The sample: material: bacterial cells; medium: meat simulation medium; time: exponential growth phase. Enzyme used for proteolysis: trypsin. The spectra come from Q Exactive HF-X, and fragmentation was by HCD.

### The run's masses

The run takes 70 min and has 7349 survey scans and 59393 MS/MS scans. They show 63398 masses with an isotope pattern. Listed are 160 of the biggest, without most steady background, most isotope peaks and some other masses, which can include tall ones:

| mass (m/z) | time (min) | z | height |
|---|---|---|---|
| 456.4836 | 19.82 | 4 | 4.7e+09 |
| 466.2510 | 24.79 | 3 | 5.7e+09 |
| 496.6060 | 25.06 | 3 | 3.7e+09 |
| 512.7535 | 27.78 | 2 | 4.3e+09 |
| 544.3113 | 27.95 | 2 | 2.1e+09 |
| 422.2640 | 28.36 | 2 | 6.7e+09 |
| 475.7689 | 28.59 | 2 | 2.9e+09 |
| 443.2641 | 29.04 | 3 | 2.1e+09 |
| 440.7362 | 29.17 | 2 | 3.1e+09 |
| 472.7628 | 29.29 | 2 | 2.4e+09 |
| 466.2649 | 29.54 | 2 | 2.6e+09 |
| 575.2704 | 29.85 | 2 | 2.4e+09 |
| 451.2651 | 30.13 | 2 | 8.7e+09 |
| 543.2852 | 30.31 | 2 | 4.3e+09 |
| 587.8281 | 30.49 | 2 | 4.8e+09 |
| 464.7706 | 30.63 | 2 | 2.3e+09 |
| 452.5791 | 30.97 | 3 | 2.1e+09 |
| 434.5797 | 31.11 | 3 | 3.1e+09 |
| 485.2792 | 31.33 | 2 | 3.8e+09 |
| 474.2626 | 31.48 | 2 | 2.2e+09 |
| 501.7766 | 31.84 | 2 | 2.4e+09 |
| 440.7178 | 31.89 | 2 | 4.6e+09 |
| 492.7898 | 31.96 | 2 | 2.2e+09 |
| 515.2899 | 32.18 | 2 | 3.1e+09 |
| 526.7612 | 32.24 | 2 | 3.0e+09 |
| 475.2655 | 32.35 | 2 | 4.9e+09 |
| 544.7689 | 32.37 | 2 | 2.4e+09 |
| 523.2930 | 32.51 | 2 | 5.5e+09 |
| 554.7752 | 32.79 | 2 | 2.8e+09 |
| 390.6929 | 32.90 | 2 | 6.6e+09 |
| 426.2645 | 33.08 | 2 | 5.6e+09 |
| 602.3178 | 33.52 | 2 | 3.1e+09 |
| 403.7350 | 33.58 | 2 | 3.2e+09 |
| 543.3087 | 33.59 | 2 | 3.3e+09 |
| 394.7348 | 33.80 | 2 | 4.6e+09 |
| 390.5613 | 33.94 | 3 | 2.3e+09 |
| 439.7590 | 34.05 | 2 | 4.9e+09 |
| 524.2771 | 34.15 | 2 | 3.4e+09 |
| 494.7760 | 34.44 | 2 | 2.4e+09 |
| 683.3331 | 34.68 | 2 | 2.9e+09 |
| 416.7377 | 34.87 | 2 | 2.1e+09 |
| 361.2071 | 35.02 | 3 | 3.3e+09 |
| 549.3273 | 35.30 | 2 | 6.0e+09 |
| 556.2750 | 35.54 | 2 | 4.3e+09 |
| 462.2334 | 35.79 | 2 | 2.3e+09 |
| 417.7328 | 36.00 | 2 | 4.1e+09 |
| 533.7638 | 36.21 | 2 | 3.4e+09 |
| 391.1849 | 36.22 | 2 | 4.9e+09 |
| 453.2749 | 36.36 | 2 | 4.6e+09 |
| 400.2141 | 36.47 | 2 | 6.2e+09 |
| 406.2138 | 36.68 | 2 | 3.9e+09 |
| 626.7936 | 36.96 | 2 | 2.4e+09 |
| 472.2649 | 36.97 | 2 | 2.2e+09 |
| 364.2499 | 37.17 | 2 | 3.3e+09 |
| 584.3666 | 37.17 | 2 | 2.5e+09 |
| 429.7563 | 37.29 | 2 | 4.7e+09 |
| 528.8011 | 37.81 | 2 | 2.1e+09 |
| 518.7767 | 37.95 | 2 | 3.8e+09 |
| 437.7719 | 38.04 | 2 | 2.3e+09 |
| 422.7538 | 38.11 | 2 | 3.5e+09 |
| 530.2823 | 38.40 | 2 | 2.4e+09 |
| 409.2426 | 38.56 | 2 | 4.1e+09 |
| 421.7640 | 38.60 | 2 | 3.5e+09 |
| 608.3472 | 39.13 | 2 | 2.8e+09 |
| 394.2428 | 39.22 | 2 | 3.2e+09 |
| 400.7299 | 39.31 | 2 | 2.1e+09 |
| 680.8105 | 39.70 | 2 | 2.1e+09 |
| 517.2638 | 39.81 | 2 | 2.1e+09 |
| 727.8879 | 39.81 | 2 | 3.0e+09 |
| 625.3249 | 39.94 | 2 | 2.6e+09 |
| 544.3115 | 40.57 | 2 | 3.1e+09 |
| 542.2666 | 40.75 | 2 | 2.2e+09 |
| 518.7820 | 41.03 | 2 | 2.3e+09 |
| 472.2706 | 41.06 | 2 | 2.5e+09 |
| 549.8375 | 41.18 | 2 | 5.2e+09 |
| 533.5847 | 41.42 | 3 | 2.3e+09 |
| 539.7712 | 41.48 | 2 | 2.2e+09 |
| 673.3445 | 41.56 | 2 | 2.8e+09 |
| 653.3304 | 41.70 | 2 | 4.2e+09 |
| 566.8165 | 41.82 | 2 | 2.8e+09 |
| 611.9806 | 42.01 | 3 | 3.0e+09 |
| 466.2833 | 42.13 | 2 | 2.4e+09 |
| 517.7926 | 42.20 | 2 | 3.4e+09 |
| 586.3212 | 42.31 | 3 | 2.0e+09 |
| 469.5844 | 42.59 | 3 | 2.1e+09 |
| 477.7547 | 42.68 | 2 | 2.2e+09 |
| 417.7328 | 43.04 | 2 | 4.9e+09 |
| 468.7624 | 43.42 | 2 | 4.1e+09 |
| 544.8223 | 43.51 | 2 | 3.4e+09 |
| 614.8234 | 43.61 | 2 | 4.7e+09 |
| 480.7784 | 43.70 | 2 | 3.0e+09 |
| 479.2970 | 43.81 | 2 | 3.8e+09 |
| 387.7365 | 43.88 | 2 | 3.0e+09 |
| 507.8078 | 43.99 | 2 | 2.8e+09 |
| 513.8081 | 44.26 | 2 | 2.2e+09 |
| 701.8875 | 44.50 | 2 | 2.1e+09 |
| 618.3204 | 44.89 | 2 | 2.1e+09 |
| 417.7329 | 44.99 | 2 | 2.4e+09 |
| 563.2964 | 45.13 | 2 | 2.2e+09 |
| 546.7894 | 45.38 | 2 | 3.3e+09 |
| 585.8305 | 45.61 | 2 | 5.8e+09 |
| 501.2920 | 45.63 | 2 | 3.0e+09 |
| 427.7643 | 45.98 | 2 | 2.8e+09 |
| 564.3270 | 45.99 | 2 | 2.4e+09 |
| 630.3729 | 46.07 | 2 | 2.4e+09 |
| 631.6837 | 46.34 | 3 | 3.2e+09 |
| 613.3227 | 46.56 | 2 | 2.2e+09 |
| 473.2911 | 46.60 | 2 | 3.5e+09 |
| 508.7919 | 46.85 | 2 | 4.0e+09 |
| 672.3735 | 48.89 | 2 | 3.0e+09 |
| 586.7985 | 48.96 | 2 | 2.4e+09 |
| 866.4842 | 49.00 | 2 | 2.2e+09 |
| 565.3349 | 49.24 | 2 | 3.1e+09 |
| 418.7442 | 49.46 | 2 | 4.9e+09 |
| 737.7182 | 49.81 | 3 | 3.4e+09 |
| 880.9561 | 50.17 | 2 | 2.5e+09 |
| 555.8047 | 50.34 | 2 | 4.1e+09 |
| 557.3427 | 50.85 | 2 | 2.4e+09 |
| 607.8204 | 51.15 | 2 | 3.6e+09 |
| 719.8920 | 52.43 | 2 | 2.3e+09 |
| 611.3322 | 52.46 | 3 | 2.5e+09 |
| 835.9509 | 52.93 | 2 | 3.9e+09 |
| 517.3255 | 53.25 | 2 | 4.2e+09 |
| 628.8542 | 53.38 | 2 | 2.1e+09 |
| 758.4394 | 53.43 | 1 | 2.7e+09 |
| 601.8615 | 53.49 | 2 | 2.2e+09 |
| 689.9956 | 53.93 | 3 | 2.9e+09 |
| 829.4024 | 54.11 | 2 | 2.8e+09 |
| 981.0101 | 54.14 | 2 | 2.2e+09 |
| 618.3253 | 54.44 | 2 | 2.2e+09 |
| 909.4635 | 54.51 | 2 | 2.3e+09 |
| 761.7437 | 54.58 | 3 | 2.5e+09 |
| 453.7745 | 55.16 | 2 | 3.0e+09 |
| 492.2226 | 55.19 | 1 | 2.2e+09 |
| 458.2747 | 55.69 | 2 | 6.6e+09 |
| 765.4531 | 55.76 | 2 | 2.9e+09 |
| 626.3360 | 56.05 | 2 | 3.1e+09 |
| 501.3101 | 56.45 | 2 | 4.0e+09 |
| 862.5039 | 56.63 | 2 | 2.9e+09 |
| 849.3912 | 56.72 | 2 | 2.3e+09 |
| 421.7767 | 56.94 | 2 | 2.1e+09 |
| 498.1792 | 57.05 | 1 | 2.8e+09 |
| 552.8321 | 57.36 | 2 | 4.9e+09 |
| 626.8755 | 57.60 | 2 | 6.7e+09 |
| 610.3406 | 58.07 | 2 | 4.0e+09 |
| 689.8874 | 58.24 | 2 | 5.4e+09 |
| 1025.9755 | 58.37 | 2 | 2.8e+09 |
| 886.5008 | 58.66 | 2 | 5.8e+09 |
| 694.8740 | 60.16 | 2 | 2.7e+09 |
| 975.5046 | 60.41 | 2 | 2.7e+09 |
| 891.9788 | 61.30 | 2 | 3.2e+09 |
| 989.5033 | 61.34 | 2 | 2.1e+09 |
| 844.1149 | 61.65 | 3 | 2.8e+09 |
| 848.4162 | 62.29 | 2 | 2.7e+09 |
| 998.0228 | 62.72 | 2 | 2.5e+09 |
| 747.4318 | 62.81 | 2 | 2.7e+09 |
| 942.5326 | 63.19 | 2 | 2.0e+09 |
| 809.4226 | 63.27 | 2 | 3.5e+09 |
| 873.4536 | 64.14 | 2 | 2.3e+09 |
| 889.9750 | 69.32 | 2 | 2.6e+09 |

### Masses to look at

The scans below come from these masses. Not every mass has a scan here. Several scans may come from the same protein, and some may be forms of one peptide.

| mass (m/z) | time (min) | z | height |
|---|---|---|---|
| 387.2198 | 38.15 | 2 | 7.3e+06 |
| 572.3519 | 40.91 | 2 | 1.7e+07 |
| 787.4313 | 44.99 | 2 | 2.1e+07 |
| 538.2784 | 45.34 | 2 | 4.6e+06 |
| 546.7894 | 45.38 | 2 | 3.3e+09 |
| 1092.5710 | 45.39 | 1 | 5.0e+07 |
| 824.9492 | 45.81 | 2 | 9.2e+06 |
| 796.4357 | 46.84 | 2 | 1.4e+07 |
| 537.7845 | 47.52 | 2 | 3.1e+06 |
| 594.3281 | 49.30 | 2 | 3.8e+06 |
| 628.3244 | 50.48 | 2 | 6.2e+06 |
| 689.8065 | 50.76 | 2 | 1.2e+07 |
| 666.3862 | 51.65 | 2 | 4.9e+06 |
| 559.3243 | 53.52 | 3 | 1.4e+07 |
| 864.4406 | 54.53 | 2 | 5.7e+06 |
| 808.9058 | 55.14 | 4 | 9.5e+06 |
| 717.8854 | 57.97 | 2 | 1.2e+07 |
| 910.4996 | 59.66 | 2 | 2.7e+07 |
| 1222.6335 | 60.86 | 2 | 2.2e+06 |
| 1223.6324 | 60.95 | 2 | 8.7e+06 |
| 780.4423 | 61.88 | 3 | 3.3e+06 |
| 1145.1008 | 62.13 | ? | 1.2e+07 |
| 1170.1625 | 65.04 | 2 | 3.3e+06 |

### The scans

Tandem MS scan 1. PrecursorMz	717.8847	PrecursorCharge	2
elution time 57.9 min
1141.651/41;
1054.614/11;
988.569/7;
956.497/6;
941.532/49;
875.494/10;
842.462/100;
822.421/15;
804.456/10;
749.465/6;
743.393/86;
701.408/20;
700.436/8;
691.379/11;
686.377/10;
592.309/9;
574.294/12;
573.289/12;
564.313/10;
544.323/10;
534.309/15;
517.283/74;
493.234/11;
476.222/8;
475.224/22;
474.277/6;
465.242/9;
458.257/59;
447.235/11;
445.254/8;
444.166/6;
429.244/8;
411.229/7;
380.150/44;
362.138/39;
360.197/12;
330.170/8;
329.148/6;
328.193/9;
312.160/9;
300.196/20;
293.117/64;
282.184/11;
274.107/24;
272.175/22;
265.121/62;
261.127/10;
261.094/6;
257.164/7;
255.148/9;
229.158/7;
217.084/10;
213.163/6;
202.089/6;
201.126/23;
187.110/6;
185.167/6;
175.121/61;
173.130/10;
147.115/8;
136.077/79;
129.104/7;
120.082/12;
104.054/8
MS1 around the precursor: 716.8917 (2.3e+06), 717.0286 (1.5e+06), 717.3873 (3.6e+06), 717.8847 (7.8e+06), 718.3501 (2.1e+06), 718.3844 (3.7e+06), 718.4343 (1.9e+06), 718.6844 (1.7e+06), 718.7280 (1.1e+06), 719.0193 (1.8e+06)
Best candidate: YESLVVGIDWPR as its M+1 isotope
Confidence: 0.99
Protein: tRNA dimethylallyltransferase (miaA, A0A9Q3XTZ3)
Fragment annotation: y1 at 175.121, y2 at 272.175, y3 at 458.257, y4 at 573.289, y5 at 686.377, y6 at 743.393, y7 at 842.462, y8 at 941.532, y9 at 1054.614, y10 at 1141.651, b2 at 293.117, b3 at 380.150, b4 at 493.234, b5 at 592.309, b6 at 691.379, y2-NH3 at 255.148, b3-H2O at 362.138, b4-H2O at 475.224, b5-H2O at 574.294, a2 at 265.121, a4 at 465.242, a5 at 564.313, int(SL-CO) at 173.130, int(LV-CO) at 185.167, int(SL) at 201.126, int(LV) at 213.163, int(ES) at 217.084, int(SLV-H2O) at 282.184, int(SLV) at 300.196, int(ESL-H2O) at 312.160, int(ESL) at 330.170, imm(Y) at 136.077

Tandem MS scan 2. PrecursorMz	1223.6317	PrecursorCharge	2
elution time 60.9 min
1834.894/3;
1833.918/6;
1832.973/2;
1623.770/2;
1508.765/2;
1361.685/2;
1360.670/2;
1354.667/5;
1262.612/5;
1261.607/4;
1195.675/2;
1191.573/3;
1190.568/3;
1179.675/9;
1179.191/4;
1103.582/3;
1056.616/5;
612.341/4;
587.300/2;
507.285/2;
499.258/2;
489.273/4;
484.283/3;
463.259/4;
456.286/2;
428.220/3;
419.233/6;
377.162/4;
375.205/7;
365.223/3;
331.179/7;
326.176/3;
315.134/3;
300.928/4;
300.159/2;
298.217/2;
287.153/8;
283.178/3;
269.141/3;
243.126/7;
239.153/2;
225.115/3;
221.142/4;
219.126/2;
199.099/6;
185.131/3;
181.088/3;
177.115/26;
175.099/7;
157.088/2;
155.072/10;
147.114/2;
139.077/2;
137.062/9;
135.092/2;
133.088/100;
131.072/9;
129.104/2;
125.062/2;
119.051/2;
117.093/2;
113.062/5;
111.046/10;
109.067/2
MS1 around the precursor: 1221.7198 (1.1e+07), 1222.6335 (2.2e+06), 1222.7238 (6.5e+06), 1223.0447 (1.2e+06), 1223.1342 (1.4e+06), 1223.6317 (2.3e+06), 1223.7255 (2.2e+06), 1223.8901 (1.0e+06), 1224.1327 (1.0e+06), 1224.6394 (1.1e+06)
Best candidate: ALLGEQPLDFVASDEQEINDLK as its M+2 isotope
Confidence: 0.90
Protein: a variant or close relative of tRNA dimethylallyltransferase (miaA, A0A9Q3XTZ3)
Fragment annotation: y1 at 147.114, y4 at 489.273, y10 at 1190.568, y11 at 1261.607, y12 at 1360.670, b2 at 185.131, b3 at 298.217, b5 at 484.283, b6 at 612.341, y1-H2O at 129.104, a5 at 456.286, y10 isotope at 1191.573, y11 isotope at 1262.612, y12 isotope at 1361.685

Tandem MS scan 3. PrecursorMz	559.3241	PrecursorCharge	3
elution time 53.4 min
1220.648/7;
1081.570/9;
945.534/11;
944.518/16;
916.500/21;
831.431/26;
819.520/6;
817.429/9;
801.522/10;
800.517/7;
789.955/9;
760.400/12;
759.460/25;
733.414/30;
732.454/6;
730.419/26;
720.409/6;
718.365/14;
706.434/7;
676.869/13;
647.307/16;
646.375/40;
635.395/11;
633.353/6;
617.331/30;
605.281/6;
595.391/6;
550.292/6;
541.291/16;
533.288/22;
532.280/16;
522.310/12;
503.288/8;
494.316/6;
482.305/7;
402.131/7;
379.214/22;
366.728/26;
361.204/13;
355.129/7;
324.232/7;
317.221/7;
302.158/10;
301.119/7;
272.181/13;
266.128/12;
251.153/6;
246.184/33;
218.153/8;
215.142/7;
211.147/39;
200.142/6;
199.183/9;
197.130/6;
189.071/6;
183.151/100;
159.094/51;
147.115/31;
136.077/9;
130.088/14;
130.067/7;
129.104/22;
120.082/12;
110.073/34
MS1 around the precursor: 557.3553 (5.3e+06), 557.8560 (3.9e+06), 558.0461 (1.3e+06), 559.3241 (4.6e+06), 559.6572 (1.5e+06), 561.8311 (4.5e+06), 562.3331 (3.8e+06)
Best candidate: HQIPGLIWINGEVAK as its M+1 isotope
Confidence: 0.99
Protein: tRNA dimethylallyltransferase (miaA, A0A9Q3XTZ3)
Fragment annotation: y1 at 147.115, y2 at 218.153, y3 at 317.221, y5 at 503.288, y6 at 617.331, y7 at 730.419, y8 at 916.500, b2 at 266.128, b3 at 379.214, b5 at 533.288, b6 at 646.375, b7 at 759.460, b8 at 945.534, y1-H2O at 129.104, y1-NH3 at 130.088, y2-H2O at 200.142, b3-H2O at 361.204, b13-H2O++ at 720.409, int(NGE) at 301.119, imm(H) at 110.073, imm(W) at 159.094

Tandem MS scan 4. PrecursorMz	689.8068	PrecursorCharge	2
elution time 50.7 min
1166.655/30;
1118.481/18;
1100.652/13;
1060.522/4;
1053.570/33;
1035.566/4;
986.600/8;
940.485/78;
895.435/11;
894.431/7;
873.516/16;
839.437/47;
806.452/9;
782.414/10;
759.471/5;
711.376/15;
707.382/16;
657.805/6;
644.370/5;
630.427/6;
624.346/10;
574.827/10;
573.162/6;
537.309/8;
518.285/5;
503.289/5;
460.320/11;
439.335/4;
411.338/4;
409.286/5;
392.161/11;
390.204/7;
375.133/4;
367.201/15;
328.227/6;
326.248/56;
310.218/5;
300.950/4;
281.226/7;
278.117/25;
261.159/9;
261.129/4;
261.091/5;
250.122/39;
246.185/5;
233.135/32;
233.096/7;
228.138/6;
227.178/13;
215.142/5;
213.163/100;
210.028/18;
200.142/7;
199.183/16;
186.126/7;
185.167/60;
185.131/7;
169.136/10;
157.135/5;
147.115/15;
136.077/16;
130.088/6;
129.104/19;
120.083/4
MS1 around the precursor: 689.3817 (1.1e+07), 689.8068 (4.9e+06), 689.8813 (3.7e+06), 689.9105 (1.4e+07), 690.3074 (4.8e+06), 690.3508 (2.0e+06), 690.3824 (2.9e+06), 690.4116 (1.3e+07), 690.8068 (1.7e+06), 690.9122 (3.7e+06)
Best candidate: no peptide assigned

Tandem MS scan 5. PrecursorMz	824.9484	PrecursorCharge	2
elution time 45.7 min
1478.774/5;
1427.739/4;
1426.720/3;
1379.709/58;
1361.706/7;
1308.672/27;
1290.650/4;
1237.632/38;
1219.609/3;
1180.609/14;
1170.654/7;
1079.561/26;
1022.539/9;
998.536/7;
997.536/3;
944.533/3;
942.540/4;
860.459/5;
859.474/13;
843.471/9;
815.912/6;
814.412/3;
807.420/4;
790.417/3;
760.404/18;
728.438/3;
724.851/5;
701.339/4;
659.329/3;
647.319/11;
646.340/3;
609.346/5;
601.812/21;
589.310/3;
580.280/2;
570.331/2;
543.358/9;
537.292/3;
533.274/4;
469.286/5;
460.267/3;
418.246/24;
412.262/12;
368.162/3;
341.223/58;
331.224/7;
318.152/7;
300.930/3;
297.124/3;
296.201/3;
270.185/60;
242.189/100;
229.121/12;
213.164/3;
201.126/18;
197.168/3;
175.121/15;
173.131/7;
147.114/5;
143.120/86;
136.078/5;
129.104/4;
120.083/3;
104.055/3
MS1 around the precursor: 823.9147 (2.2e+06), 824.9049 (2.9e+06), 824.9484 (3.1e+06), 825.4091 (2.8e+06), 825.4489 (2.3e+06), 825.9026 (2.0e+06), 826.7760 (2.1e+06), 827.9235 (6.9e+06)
Best candidate: (+57.02)-IVAAGTGYVLNDGSVR
Confidence: 0.85
Protein: Co-chaperonin GroES (groES, A0A9Q3SU41)
Fragment annotation: y1 at 175.121, y4 at 418.246, y5 at 533.274, y6 at 647.319, y7 at 760.404, y8 at 859.474, y9 at 1022.539, y10 at 1079.561, y11 at 1180.609, y12 at 1237.632, y13 at 1308.672, y14 at 1379.709, y15 at 1478.774, b2 at 270.185, b3 at 341.223, b4 at 412.262, b5 at 469.286, b6 at 570.331, b8 at 790.417, y13-H2O at 1290.650, y14-H2O at 1361.706, b7-H2O at 609.346, a1 at 143.120, a2 at 242.189, int(VL) at 213.164, imm(Y) at 136.078

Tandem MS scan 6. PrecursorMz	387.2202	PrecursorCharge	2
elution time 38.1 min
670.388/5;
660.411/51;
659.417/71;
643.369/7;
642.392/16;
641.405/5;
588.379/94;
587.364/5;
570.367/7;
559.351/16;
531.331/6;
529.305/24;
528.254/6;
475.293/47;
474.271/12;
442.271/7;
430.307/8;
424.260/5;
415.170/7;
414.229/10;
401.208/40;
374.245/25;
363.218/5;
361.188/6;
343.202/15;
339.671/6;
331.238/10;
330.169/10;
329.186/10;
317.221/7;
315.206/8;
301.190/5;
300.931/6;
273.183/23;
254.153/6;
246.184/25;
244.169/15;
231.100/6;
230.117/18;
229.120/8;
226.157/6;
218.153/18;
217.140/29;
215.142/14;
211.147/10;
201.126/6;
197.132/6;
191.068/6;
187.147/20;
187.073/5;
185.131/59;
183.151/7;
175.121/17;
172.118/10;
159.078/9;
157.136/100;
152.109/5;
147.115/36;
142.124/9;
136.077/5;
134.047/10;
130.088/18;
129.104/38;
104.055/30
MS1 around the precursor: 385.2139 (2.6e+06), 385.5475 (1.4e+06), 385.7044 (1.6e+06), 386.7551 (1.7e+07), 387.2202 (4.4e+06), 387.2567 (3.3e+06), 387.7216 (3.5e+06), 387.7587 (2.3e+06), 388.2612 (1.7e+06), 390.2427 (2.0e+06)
Best candidate: MLKPLGD
Confidence: 0.80
Protein: Co-chaperonin GroES (groES, A0A9Q3SU41), if the peptide is right
Fragment annotation: y1 at 134.047, y2 at 191.068, y4 at 401.208, y5 at 529.305, y6 at 642.392, a2 at 217.140, imm(M) at 104.055

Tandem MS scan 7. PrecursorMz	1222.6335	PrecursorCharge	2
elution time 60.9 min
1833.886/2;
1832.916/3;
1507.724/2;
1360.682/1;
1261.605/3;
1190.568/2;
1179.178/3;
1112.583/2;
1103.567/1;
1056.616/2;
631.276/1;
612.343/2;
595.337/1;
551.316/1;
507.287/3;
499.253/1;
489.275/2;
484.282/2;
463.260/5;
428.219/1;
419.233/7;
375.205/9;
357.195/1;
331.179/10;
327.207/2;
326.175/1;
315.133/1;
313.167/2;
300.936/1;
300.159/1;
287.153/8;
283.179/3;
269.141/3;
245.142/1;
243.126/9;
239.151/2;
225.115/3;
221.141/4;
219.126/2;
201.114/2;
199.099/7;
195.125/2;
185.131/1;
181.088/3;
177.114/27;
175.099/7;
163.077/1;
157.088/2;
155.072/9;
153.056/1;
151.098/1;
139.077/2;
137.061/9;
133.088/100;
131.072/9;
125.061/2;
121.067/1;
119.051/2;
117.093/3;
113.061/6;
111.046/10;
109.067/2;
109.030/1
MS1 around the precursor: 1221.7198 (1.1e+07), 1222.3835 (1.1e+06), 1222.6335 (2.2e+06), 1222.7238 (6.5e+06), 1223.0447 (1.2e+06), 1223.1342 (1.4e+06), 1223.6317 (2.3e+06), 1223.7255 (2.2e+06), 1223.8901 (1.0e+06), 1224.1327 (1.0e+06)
Best candidate: ALLGEQPLDFVASDEQEINDLK
Confidence: 0.90
Protein: a variant or close relative of tRNA dimethylallyltransferase (miaA, A0A9Q3XTZ3)
Fragment annotation: y4 at 489.275, y10 at 1190.568, y11 at 1261.605, y12 at 1360.682, y16 at 1832.916, b2 at 185.131, b5 at 484.282, b6 at 612.343

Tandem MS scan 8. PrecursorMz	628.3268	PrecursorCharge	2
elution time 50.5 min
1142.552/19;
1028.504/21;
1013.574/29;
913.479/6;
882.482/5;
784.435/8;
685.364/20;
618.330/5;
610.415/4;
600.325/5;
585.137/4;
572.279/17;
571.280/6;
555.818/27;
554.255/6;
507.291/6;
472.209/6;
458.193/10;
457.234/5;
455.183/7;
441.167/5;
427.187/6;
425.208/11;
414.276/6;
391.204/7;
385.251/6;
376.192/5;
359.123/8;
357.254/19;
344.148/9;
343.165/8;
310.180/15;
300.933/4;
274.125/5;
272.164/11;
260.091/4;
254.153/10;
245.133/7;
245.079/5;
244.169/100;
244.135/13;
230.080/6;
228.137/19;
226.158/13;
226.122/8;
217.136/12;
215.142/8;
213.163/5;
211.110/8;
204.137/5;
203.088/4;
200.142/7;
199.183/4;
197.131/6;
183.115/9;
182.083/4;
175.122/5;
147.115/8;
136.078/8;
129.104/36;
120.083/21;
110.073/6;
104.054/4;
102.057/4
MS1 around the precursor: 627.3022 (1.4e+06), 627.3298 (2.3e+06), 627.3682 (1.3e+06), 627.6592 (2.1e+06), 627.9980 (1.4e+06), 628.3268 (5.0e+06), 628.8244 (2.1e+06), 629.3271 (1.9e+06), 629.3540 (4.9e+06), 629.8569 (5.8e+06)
Best candidate: INDEVLFDKY
Confidence: 0.90
Protein: Co-chaperonin GroES (groES, A0A9Q3SU41)
Fragment annotation: y1 at 182.083, y2 at 310.180, y3 at 425.208, y4 at 572.279, y5 at 685.364, y6 at 784.435, y7 at 913.479, y8 at 1028.504, y9 at 1142.552, b2 at 228.137, b3 at 343.165, b4 at 472.209, b5 at 571.280, b2-NH3 at 211.110, b4-NH3 at 455.183, b5-NH3 at 554.255, a2 at 200.142, int(DEV) at 344.148, int(NDE) at 359.123, int(LFD) at 376.192, int(FDK) at 391.204, int(DEVL) at 457.234, int(NDEV) at 458.193, imm(E) at 102.057, imm(F) at 120.083, imm(Y) at 136.078

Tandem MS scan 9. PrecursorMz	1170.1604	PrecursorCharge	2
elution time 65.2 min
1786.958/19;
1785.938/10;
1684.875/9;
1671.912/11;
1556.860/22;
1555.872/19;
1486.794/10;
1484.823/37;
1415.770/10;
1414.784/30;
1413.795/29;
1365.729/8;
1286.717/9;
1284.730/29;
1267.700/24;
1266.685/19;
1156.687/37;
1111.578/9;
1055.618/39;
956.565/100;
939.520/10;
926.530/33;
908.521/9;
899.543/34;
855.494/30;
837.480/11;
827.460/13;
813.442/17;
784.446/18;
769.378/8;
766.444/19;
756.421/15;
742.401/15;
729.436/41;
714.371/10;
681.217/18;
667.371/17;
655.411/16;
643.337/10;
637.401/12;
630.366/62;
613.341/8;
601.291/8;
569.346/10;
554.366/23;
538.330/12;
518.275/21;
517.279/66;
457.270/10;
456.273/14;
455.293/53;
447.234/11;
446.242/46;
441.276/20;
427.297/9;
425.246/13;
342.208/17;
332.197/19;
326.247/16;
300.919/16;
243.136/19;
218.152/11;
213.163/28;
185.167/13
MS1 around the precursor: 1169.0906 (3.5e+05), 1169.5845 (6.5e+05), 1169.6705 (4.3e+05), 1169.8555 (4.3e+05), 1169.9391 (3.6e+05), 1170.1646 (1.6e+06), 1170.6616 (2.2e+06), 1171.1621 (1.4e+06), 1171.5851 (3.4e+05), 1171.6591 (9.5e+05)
Best candidate: VIIEVTEAAEQTVGGIVLANNAK
Confidence: 0.99
Protein: Co-chaperonin GroES (groES, A0A9Q3SU41)
Fragment annotation: y2 at 218.152, y3 at 332.197, y4 at 446.242, y5 at 517.279, y6 at 630.366, y7 at 729.436, y9 at 899.543, y10 at 956.565, y12 at 1156.687, y14 at 1413.795, y15 at 1484.823, y16 at 1555.872, b2 at 213.163, b3 at 326.247, b4 at 455.293, b5 at 554.366, b6 at 655.411, b8 at 855.494, b9 at 926.530, y6-NH3 at 613.341, b6-H2O at 637.401, b7-H2O at 766.444, b8-H2O at 837.480, b9-H2O at 908.521, b12-H2O at 1266.685, a2 at 185.167, a4 at 427.297, int(IE) at 243.136, int(IEV) at 342.208

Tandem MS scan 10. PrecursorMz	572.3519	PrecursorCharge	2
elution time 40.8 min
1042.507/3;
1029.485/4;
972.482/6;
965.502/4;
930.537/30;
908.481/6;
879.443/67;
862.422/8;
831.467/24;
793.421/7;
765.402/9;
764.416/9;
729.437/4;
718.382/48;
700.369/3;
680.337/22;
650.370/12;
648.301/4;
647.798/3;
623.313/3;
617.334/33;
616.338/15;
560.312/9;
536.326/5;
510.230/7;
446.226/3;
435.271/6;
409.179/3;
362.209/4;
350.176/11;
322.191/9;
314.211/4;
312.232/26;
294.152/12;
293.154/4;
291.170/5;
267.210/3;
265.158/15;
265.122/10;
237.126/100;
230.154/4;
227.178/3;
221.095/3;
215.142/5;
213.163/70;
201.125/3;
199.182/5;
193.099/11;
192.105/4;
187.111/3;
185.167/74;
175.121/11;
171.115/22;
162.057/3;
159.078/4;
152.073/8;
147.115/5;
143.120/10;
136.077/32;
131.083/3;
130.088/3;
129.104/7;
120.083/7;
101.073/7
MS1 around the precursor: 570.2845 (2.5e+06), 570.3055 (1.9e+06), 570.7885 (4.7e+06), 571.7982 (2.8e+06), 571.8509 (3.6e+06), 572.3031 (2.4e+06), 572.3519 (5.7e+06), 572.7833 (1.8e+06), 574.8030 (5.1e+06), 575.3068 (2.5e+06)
Best candidate: LVVITGPTASGK as its M+1 isotope
Confidence: 0.99
Protein: tRNA dimethylallyltransferase (miaA, A0A9Q3XTZ3)
Fragment annotation: y1 at 147.115, y3 at 291.170, y4 at 362.209, y6 at 560.312, y7 at 617.334, y8 at 718.382, y9 at 831.467, y10 at 930.537, b2 at 213.163, b3 at 312.232, y1-H2O at 129.104, y1-NH3 at 130.088, y2-NH3 at 187.111, y5-NH3 at 446.226, y8-H2O at 700.369, a2 at 185.167, int(VIT) at 314.211

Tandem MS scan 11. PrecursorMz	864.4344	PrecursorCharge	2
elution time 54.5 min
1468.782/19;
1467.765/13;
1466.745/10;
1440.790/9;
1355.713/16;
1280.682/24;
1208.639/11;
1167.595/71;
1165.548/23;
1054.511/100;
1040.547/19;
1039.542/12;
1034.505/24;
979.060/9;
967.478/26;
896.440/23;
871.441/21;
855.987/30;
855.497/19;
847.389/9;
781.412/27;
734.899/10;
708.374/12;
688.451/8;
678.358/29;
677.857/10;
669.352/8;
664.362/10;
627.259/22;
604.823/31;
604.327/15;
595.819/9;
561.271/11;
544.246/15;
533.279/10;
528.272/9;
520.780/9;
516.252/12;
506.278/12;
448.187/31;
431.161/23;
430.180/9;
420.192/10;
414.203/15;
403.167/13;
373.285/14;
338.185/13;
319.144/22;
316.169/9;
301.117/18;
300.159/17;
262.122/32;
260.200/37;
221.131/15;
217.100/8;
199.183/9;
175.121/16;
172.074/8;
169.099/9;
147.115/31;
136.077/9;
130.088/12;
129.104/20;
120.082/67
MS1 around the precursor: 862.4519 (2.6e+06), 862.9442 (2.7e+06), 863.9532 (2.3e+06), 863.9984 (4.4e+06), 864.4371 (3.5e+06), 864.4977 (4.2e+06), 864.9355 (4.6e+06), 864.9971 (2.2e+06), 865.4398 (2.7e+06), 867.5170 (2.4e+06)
Best candidate: FNGEIISADAMQIYR
Confidence: 0.99
Protein: tRNA dimethylallyltransferase (miaA, A0A9Q3XTZ3)
Fragment annotation: y1 at 175.121, y2 at 338.185, y6 at 781.412, y7 at 896.440, y8 at 967.478, y9 at 1054.511, y10 at 1167.595, y11 at 1280.682, y13 at 1466.745, b2 at 262.122, b3 at 319.144, b4 at 448.187, b5 at 561.271, b4-H2O at 430.180, b4-NH3 at 431.161, b5-NH3 at 544.246, a4 at 420.192, a5 at 533.279, int(NG) at 172.074, int(GEI) at 300.159, int(NGE) at 301.117, int(NGEI) at 414.203, imm(F) at 120.082, imm(Y) at 136.077
Another precursor seems to contribute: QWGRPATELPAFIIK, charge 2, m/z 864.00; its peaks: y1 at 147.115, y2 at 260.200, y3 at 373.285, b4 at 528.272, y6 at 688.451, b9 at 1039.542

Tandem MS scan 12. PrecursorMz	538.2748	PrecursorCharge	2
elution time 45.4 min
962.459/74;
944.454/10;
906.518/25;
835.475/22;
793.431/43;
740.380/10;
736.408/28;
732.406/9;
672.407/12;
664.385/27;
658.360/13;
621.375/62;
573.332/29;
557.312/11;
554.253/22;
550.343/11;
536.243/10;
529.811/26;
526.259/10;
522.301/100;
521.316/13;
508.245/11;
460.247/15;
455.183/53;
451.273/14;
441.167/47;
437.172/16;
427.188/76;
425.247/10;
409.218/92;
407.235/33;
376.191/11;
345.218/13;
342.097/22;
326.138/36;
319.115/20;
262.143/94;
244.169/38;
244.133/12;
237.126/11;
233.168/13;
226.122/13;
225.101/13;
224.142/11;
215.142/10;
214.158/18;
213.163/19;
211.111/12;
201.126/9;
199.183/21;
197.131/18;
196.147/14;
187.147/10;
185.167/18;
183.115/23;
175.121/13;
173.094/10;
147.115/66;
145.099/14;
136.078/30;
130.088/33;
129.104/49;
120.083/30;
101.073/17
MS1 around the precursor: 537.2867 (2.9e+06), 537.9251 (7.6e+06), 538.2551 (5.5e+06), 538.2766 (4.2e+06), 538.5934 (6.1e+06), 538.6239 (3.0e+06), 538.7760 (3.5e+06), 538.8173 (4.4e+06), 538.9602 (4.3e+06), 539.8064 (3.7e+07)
Best candidate: IN(-17.03)DEVLFDK
Confidence: 0.75
Protein: Co-chaperonin GroES (groES, A0A9Q3SU41), if the peptide is right
Fragment annotation: y1 at 147.115, y2 at 262.143, y3 at 409.218, y4 at 522.301, y5 at 621.375, y8 at 962.459, b2 at 211.111, b3 at 326.138, b4 at 455.183, b5 at 554.253, y1-H2O at 129.104, y1-NH3 at 130.088, y2-H2O at 244.133, y6-H2O at 732.406, y8-H2O at 944.454, b4-H2O at 437.172, b5-H2O at 536.243, a2 at 183.115, a4 at 427.188, a5 at 526.259, int(N(-17.03)DE) at 342.097, int(LFD) at 376.191, int(N(-17.03)DEV) at 441.167, imm(F) at 120.083

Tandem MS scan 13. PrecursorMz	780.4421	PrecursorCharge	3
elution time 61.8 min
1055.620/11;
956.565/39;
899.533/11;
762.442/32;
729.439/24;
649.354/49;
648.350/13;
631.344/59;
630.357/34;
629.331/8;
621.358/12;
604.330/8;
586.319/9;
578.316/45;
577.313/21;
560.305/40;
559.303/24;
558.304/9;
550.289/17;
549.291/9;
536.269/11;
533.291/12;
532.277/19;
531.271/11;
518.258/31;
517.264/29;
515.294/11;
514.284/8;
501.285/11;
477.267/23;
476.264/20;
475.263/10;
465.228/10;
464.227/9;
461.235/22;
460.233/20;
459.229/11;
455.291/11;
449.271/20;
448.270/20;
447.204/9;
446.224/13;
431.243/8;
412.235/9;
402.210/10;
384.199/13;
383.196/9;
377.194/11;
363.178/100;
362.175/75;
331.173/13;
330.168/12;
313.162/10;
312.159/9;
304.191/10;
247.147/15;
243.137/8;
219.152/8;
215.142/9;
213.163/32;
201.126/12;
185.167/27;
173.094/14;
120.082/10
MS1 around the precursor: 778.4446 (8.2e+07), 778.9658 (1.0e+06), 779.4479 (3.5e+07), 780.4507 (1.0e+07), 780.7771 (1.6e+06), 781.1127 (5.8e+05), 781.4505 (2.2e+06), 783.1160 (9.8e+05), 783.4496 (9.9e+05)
The same neutral mass as scan 9, in a different charge state, but 3 min earlier. Shared peaks include scan 9's b2, b4, y6, y7, y9 and y10.
Best candidate: VIIEVTEAAEQTVGGIVLANNAK
Confidence: 0.90
Protein: Co-chaperonin GroES (groES, A0A9Q3SU41)
Fragment annotation: y5 at 517.264, y6 at 630.357, y7 at 729.439, y9 at 899.533, y10 at 956.565, y11 at 1055.620, b2 at 213.163, b4 at 455.291, y2-NH3 at 201.126, a2 at 185.167

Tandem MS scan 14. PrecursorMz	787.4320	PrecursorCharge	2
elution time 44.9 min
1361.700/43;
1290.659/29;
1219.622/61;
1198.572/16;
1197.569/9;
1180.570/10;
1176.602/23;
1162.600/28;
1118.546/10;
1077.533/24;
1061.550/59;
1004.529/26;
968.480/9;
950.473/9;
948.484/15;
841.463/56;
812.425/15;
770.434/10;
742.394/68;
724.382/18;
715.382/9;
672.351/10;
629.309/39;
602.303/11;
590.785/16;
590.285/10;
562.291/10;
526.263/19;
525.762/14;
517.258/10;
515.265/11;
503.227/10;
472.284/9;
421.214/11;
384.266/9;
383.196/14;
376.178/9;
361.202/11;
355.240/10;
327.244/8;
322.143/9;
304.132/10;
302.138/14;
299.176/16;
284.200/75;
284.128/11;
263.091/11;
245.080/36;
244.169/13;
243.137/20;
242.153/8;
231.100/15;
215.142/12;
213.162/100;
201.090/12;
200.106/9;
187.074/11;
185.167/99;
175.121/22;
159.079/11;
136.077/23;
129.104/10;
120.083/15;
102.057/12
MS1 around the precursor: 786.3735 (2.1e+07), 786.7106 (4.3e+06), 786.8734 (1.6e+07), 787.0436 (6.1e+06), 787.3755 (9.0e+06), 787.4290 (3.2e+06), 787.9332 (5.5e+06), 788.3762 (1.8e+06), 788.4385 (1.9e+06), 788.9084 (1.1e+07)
Compared with scan 5, this peptide measures about 75.03 Da lighter. The peaks in common include scan 5's y1. Shifted by that mass: that scan's y10 to 1004.529 (y9 here), y12 to 1162.600 (y11 here).
Best candidate: IVAAGTGYVLND(-18.01)GSVR
Confidence: 0.55
Runners-up: IVAAGTGYVLNDGS(-18.01)VR, 0.30
Protein: Co-chaperonin GroES (groES, A0A9Q3SU41)
Fragment annotation for the leading candidate: y1 at 175.121, y5 at 515.265, y6 at 629.309, y7 at 742.394, y8 at 841.463, y9 at 1004.529, y10 at 1061.550, y11 at 1162.600, y12 at 1219.622, y13 at 1290.659, y14 at 1361.700, b2 at 213.162, b3 at 284.200, b4 at 355.240, y7-H2O at 724.382, y14-H2O++ at 672.351, b8-H2O at 715.382, a2 at 185.167, a4 at 327.244, int(GT) at 159.079, int(AAG) at 200.106, int(VAA) at 242.153, int(VAAG) at 299.176, int(TGY-H2O) at 304.132, int(TGY) at 322.143, int(TGYV) at 421.214, imm(Y) at 136.077

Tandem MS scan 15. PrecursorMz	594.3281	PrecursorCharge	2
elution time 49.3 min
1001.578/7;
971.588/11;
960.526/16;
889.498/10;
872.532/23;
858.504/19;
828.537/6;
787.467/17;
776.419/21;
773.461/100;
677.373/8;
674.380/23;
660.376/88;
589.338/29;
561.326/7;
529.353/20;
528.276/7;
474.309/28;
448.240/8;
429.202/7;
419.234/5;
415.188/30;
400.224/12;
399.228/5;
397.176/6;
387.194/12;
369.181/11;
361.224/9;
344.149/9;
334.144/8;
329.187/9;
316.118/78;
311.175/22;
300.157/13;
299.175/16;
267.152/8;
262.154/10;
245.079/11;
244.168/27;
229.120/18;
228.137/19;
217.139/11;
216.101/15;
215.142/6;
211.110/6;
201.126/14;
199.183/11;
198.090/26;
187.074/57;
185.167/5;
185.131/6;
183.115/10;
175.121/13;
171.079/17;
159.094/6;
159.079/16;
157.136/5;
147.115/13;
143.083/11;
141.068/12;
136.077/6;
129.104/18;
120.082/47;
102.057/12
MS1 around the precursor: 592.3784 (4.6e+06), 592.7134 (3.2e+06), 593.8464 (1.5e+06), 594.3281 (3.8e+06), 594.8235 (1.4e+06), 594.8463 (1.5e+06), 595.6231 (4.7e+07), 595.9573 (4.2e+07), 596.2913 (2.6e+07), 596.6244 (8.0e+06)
Best candidate: ADEVIADIVSR
Confidence: 0.90
Protein: tRNA dimethylallyltransferase (miaA, A0A9Q3XTZ3)
Fragment annotation: y1 at 175.121, y2 at 262.154, y3 at 361.224, y4 at 474.309, y5 at 589.338, y6 at 660.376, y7 at 773.461, y8 at 872.532, y9 at 1001.578, b2 at 187.074, b3 at 316.118, b4 at 415.188, b5 at 528.276, b4-H2O at 397.176, a2 at 159.079, a4 at 387.194, int(IA-CO) at 157.136, int(IA) at 185.131, int(EV-CO) at 201.126, int(EV-H2O) at 211.110, int(EV) at 229.120, int(DE) at 245.079, int(IAD) at 300.157, int(DEV) at 344.149, int(VIAD) at 399.228, imm(E) at 102.057
Another precursor seems to contribute: LNALNTIAMAR, charge 2, m/z 594.34; its peaks: b2 at 228.137, b3 at 299.175, y4 at 448.240, y5 at 561.326, y7 at 776.419, y8 at 889.498

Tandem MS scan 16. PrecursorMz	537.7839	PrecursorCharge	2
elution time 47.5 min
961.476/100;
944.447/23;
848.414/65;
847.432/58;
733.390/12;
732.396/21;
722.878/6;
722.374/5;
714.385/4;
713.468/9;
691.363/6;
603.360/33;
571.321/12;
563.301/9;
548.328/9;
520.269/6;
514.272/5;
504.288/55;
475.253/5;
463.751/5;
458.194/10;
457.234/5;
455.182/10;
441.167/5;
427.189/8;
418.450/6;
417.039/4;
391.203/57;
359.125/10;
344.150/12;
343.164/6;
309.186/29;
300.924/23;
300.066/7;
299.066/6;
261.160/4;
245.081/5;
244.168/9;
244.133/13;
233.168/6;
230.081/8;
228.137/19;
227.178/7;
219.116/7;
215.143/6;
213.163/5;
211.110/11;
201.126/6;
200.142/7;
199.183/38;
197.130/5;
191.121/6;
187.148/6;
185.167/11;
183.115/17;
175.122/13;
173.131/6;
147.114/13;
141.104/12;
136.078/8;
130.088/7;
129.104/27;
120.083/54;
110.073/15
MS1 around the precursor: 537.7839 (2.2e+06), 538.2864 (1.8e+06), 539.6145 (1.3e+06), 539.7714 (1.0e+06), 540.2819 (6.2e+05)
Against scan 8, the neutral mass is about 181.09 Da lighter. Shared peaks include that scan's b2 and b3. Shifted by that mass: scan 8's y4 to 391.203 (y3 here), y5 to 504.288 (y4 here), y6 to 603.360 (y5 here), y7 to 732.396 (y6 here), y8 to 847.432 (y7 here).
Best candidate: INDEVLFD(-18.01)K
Confidence: 0.90
Protein: Co-chaperonin GroES (groES, A0A9Q3SU41)
Fragment annotation: y1 at 147.114, y2 at 244.133, y3 at 391.203, y4 at 504.288, y5 at 603.360, y6 at 732.396, y7 at 847.432, y8 at 961.476, b2 at 228.137, b3 at 343.164, y1-H2O at 129.104, y1-NH3 at 130.088, y6-H2O at 714.385, y8-NH3 at 944.447, b2-NH3 at 211.110, b4-NH3 at 455.182, a2 at 200.142, int(VL-CO) at 185.167, int(VL) at 213.163, int(ND) at 230.081, int(DE) at 245.081, int(DEV) at 344.150, int(NDE) at 359.125, int(DEVL) at 457.234, int(NDEV) at 458.194, imm(F) at 120.083

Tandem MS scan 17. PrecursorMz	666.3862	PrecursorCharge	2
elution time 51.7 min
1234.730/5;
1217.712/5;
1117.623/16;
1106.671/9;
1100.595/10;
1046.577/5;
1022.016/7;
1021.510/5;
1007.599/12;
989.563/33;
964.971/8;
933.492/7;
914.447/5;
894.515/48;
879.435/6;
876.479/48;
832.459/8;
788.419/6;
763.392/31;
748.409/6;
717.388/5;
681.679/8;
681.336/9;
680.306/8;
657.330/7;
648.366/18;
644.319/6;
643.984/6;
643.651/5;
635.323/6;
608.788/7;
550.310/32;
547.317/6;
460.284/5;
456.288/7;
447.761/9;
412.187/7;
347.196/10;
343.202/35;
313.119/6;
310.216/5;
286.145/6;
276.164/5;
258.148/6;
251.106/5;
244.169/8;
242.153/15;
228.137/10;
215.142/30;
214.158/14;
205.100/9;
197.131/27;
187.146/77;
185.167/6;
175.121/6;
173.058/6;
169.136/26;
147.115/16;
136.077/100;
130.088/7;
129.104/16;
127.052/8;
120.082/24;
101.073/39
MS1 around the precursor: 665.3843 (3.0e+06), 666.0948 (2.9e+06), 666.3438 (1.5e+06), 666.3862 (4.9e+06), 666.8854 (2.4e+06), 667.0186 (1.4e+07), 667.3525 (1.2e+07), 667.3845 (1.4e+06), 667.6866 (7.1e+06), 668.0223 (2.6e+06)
Best candidate: TLQILDSTLAEK
Confidence: 0.99
Protein: tRNA dimethylallyltransferase (miaA, A0A9Q3XTZ3)
Fragment annotation: y1 at 147.115, y3 at 347.196, y4 at 460.284, y6 at 648.366, y7 at 763.392, y8 at 876.479, y9 at 989.563, y10 at 1117.623, b2 at 215.142, b3 at 343.202, b4 at 456.288, y1-H2O at 129.104, y1-NH3 at 130.088, y2-H2O at 258.148, y10-NH3 at 1100.595, y10-H2O++ at 550.310, b2-H2O at 197.131, a2 at 187.146, int(LQ-CO) at 214.158, int(LQ) at 242.153, imm(Q) at 101.073

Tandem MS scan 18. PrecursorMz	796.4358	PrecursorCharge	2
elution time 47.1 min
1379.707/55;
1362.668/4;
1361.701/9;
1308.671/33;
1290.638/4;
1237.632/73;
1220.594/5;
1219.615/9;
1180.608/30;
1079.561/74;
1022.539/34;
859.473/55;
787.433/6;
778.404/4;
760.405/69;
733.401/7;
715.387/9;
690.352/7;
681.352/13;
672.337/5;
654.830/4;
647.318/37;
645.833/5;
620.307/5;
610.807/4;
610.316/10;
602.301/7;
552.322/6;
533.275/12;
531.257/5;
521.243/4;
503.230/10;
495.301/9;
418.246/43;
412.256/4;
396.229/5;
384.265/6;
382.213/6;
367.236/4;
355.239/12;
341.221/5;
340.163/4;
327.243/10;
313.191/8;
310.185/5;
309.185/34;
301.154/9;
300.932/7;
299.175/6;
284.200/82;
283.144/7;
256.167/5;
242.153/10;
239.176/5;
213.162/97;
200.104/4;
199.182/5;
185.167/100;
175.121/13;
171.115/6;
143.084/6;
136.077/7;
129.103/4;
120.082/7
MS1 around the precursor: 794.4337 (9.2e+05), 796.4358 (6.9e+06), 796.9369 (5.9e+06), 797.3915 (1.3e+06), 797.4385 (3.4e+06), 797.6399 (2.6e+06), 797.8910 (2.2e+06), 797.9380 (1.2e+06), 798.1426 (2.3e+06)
Relative to scan 5, this peptide measures about 57.03 Da lighter. Recurring here: that scan's y7, y8, y9, y10, y11, y12, y13 and y14. Moved by the same mass: that scan's b2 to 213.162, b3 to 284.200, b4 to 355.239, b5 to 412.256, b8 to 733.401.
Best candidate: IVAAGTGYVLNDGSVR
Confidence: 0.99
Protein: Co-chaperonin GroES (groES, A0A9Q3SU41)
Fragment annotation: y1 at 175.121, y4 at 418.246, y5 at 533.275, y6 at 647.318, y7 at 760.405, y8 at 859.473, y9 at 1022.539, y10 at 1079.561, y11 at 1180.608, y12 at 1237.632, y13 at 1308.671, y14 at 1379.707, y14++ at 690.352, b2 at 213.162, b3 at 284.200, b4 at 355.239, b5 at 412.256, b8 at 733.401, y12-H2O at 1219.615, y12-H2O++ at 610.316, y12-NH3++ at 610.807, y13-H2O++ at 645.833, y14-H2O at 1361.701, y14-H2O++ at 681.352, b6-H2O at 495.301, b7-H2O at 552.322, b8-H2O at 715.387, a2 at 185.167, a4 at 327.243, a5 at 384.265, parent-H2O++ at 787.433, int(AA) at 143.084, int(VA) at 171.115, int(AAG) at 200.104, int(VAA) at 242.153, int(VAAG) at 299.175, int(AAGT) at 301.154, imm(Y) at 136.077

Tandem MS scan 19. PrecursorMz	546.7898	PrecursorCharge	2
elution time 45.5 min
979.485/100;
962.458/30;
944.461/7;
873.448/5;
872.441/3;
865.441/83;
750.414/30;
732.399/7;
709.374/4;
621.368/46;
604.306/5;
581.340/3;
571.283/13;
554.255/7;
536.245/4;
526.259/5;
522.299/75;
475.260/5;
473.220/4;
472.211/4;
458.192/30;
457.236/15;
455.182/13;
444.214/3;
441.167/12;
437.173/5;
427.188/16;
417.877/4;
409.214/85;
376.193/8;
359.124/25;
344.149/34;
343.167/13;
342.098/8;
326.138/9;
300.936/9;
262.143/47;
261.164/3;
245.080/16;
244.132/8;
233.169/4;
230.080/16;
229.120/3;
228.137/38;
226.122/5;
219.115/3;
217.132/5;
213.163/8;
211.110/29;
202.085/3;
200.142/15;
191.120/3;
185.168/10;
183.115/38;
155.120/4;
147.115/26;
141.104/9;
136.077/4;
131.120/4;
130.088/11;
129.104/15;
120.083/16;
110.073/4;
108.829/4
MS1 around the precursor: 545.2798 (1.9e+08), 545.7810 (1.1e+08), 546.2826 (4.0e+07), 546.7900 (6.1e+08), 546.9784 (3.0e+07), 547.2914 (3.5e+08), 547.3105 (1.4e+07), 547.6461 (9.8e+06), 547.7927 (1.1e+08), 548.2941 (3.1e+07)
Compared with scan 16, the neutral mass is about 18.01 Da heavier. Recurring here: scan 16's b2, b3 and y1. Shifted by that mass: scan 16's y2 to 262.143, y3 to 409.214, y4 to 522.299, y5 to 621.368, y6 to 750.414.
Best candidate: INDEVLFDK
Confidence: 0.99
Protein: Co-chaperonin GroES (groES, A0A9Q3SU41)
Fragment annotation: y1 at 147.115, y2 at 262.143, y3 at 409.214, y4 at 522.299, y5 at 621.368, y6 at 750.414, y7 at 865.441, y8 at 979.485, b2 at 228.137, b3 at 343.167, b4 at 472.211, b5 at 571.283, y1-H2O at 129.104, y1-NH3 at 130.088, y2-H2O at 244.132, y6-H2O at 732.399, y8-NH3 at 962.458, b2-NH3 at 211.110, b3-NH3 at 326.138, b4-NH3 at 455.182, b5-NH3 at 554.255, a2 at 200.142, a4 at 444.214, int(VL-CO) at 185.168, int(ND-CO) at 202.085, int(VL) at 213.163, int(EV) at 229.120, int(ND) at 230.080, int(LF-CO) at 233.169, int(DE) at 245.080, int(LF) at 261.164, int(DEV) at 344.149, int(NDE) at 359.124, int(LFD) at 376.193, int(DEVL) at 457.236, int(NDEV) at 458.192, int(VLFD) at 475.260, imm(F) at 120.083

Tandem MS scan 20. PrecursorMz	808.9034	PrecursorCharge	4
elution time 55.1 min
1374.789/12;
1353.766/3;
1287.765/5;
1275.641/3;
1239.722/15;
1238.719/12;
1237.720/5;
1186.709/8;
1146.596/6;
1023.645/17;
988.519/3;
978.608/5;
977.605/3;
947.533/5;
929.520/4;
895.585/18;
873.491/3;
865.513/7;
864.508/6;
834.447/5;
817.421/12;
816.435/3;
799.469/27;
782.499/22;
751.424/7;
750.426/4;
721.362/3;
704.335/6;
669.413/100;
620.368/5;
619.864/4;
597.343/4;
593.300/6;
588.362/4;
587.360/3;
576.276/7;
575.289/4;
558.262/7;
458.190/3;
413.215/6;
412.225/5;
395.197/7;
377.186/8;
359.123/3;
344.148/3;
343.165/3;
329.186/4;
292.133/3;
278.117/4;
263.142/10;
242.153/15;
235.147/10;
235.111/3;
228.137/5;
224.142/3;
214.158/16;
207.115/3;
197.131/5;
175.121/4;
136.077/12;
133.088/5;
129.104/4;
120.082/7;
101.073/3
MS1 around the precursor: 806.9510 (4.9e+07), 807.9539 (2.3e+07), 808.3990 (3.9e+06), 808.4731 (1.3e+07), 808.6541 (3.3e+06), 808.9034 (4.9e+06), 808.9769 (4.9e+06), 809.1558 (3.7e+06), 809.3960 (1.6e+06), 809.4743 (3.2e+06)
Best candidate: INDEVLFDKYAGQEVSFEGTDYLALHEK as its M+2 isotope
Confidence: 0.80
Runners-up: INDEVLFDKYAGQ(+0.98)EVSFEGTDYLALHEK as its M+1 isotope, 0.10
Protein: Co-chaperonin GroES (groES, A0A9Q3SU41)
Fragment annotation for the leading candidate: y3 at 413.215, y3++ at 207.115, y5 at 597.343, y7 at 873.491, y8 at 988.519, y10 at 1146.596, y11 at 1275.641, b2 at 228.137, b3 at 343.165, y1-H2O at 129.104, imm(Q) at 101.073, imm(F) at 120.082, imm(Y) at 136.077

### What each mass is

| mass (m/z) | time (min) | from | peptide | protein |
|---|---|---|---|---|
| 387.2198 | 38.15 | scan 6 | MLKPLGD (uncertain) | groES, if the peptide is right |
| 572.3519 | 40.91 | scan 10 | LVVITGPTASGK as its M+1 isotope | miaA |
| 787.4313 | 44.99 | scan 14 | IVAAGTGYVLND(-18.01)GSVR (site uncertain) | groES |
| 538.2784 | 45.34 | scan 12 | IN(-17.03)DEVLFDK (uncertain) | groES, if the peptide is right |
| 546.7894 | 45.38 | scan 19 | INDEVLFDK | groES |
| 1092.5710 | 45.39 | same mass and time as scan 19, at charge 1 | INDEVLFDK | groES |
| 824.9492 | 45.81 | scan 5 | (+57.02)-IVAAGTGYVLNDGSVR | groES |
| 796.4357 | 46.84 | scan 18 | IVAAGTGYVLNDGSVR | groES |
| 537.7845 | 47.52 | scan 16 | INDEVLFD(-18.01)K | groES |
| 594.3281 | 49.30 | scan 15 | ADEVIADIVSR | miaA |
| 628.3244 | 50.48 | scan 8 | INDEVLFDKY | groES |
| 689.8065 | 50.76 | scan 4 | not assigned | - |
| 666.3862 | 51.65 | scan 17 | TLQILDSTLAEK | miaA |
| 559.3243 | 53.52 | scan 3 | HQIPGLIWINGEVAK as its M+1 isotope | miaA |
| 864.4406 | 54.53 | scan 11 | FNGEIISADAMQIYR | miaA |
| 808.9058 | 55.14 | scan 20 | INDEVLFDKYAGQEVSFEGTDYLALHEK as its M+2 isotope (uncertain) | groES |
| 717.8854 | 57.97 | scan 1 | YESLVVGIDWPR as its M+1 isotope | miaA |
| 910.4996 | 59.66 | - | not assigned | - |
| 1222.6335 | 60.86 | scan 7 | ALLGEQPLDFVASDEQEINDLK | a variant or close relative of miaA |
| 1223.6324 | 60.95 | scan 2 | ALLGEQPLDFVASDEQEINDLK as its M+2 isotope | a variant or close relative of miaA |
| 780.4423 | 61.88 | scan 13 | VIIEVTEAAEQTVGGIVLANNAK | groES |
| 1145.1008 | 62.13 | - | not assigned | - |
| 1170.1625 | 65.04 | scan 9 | VIIEVTEAAEQTVGGIVLANNAK | groES |

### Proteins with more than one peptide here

- Scans 1, 2, 3, 7, 10, 11, 15 and 17: 7 peptides of tRNA dimethylallyltransferase (miaA, A0A9Q3XTZ3) or of its close relatives.
- Scans 5, 8, 9, 13, 14, 16, 18, 19 and 20: 5 peptides of Co-chaperonin GroES (groES, A0A9Q3SU41). These scans cover residues 9-31, 39-54 and 60-87 of its 94 residues. Scans 6 and 12 may belong here too.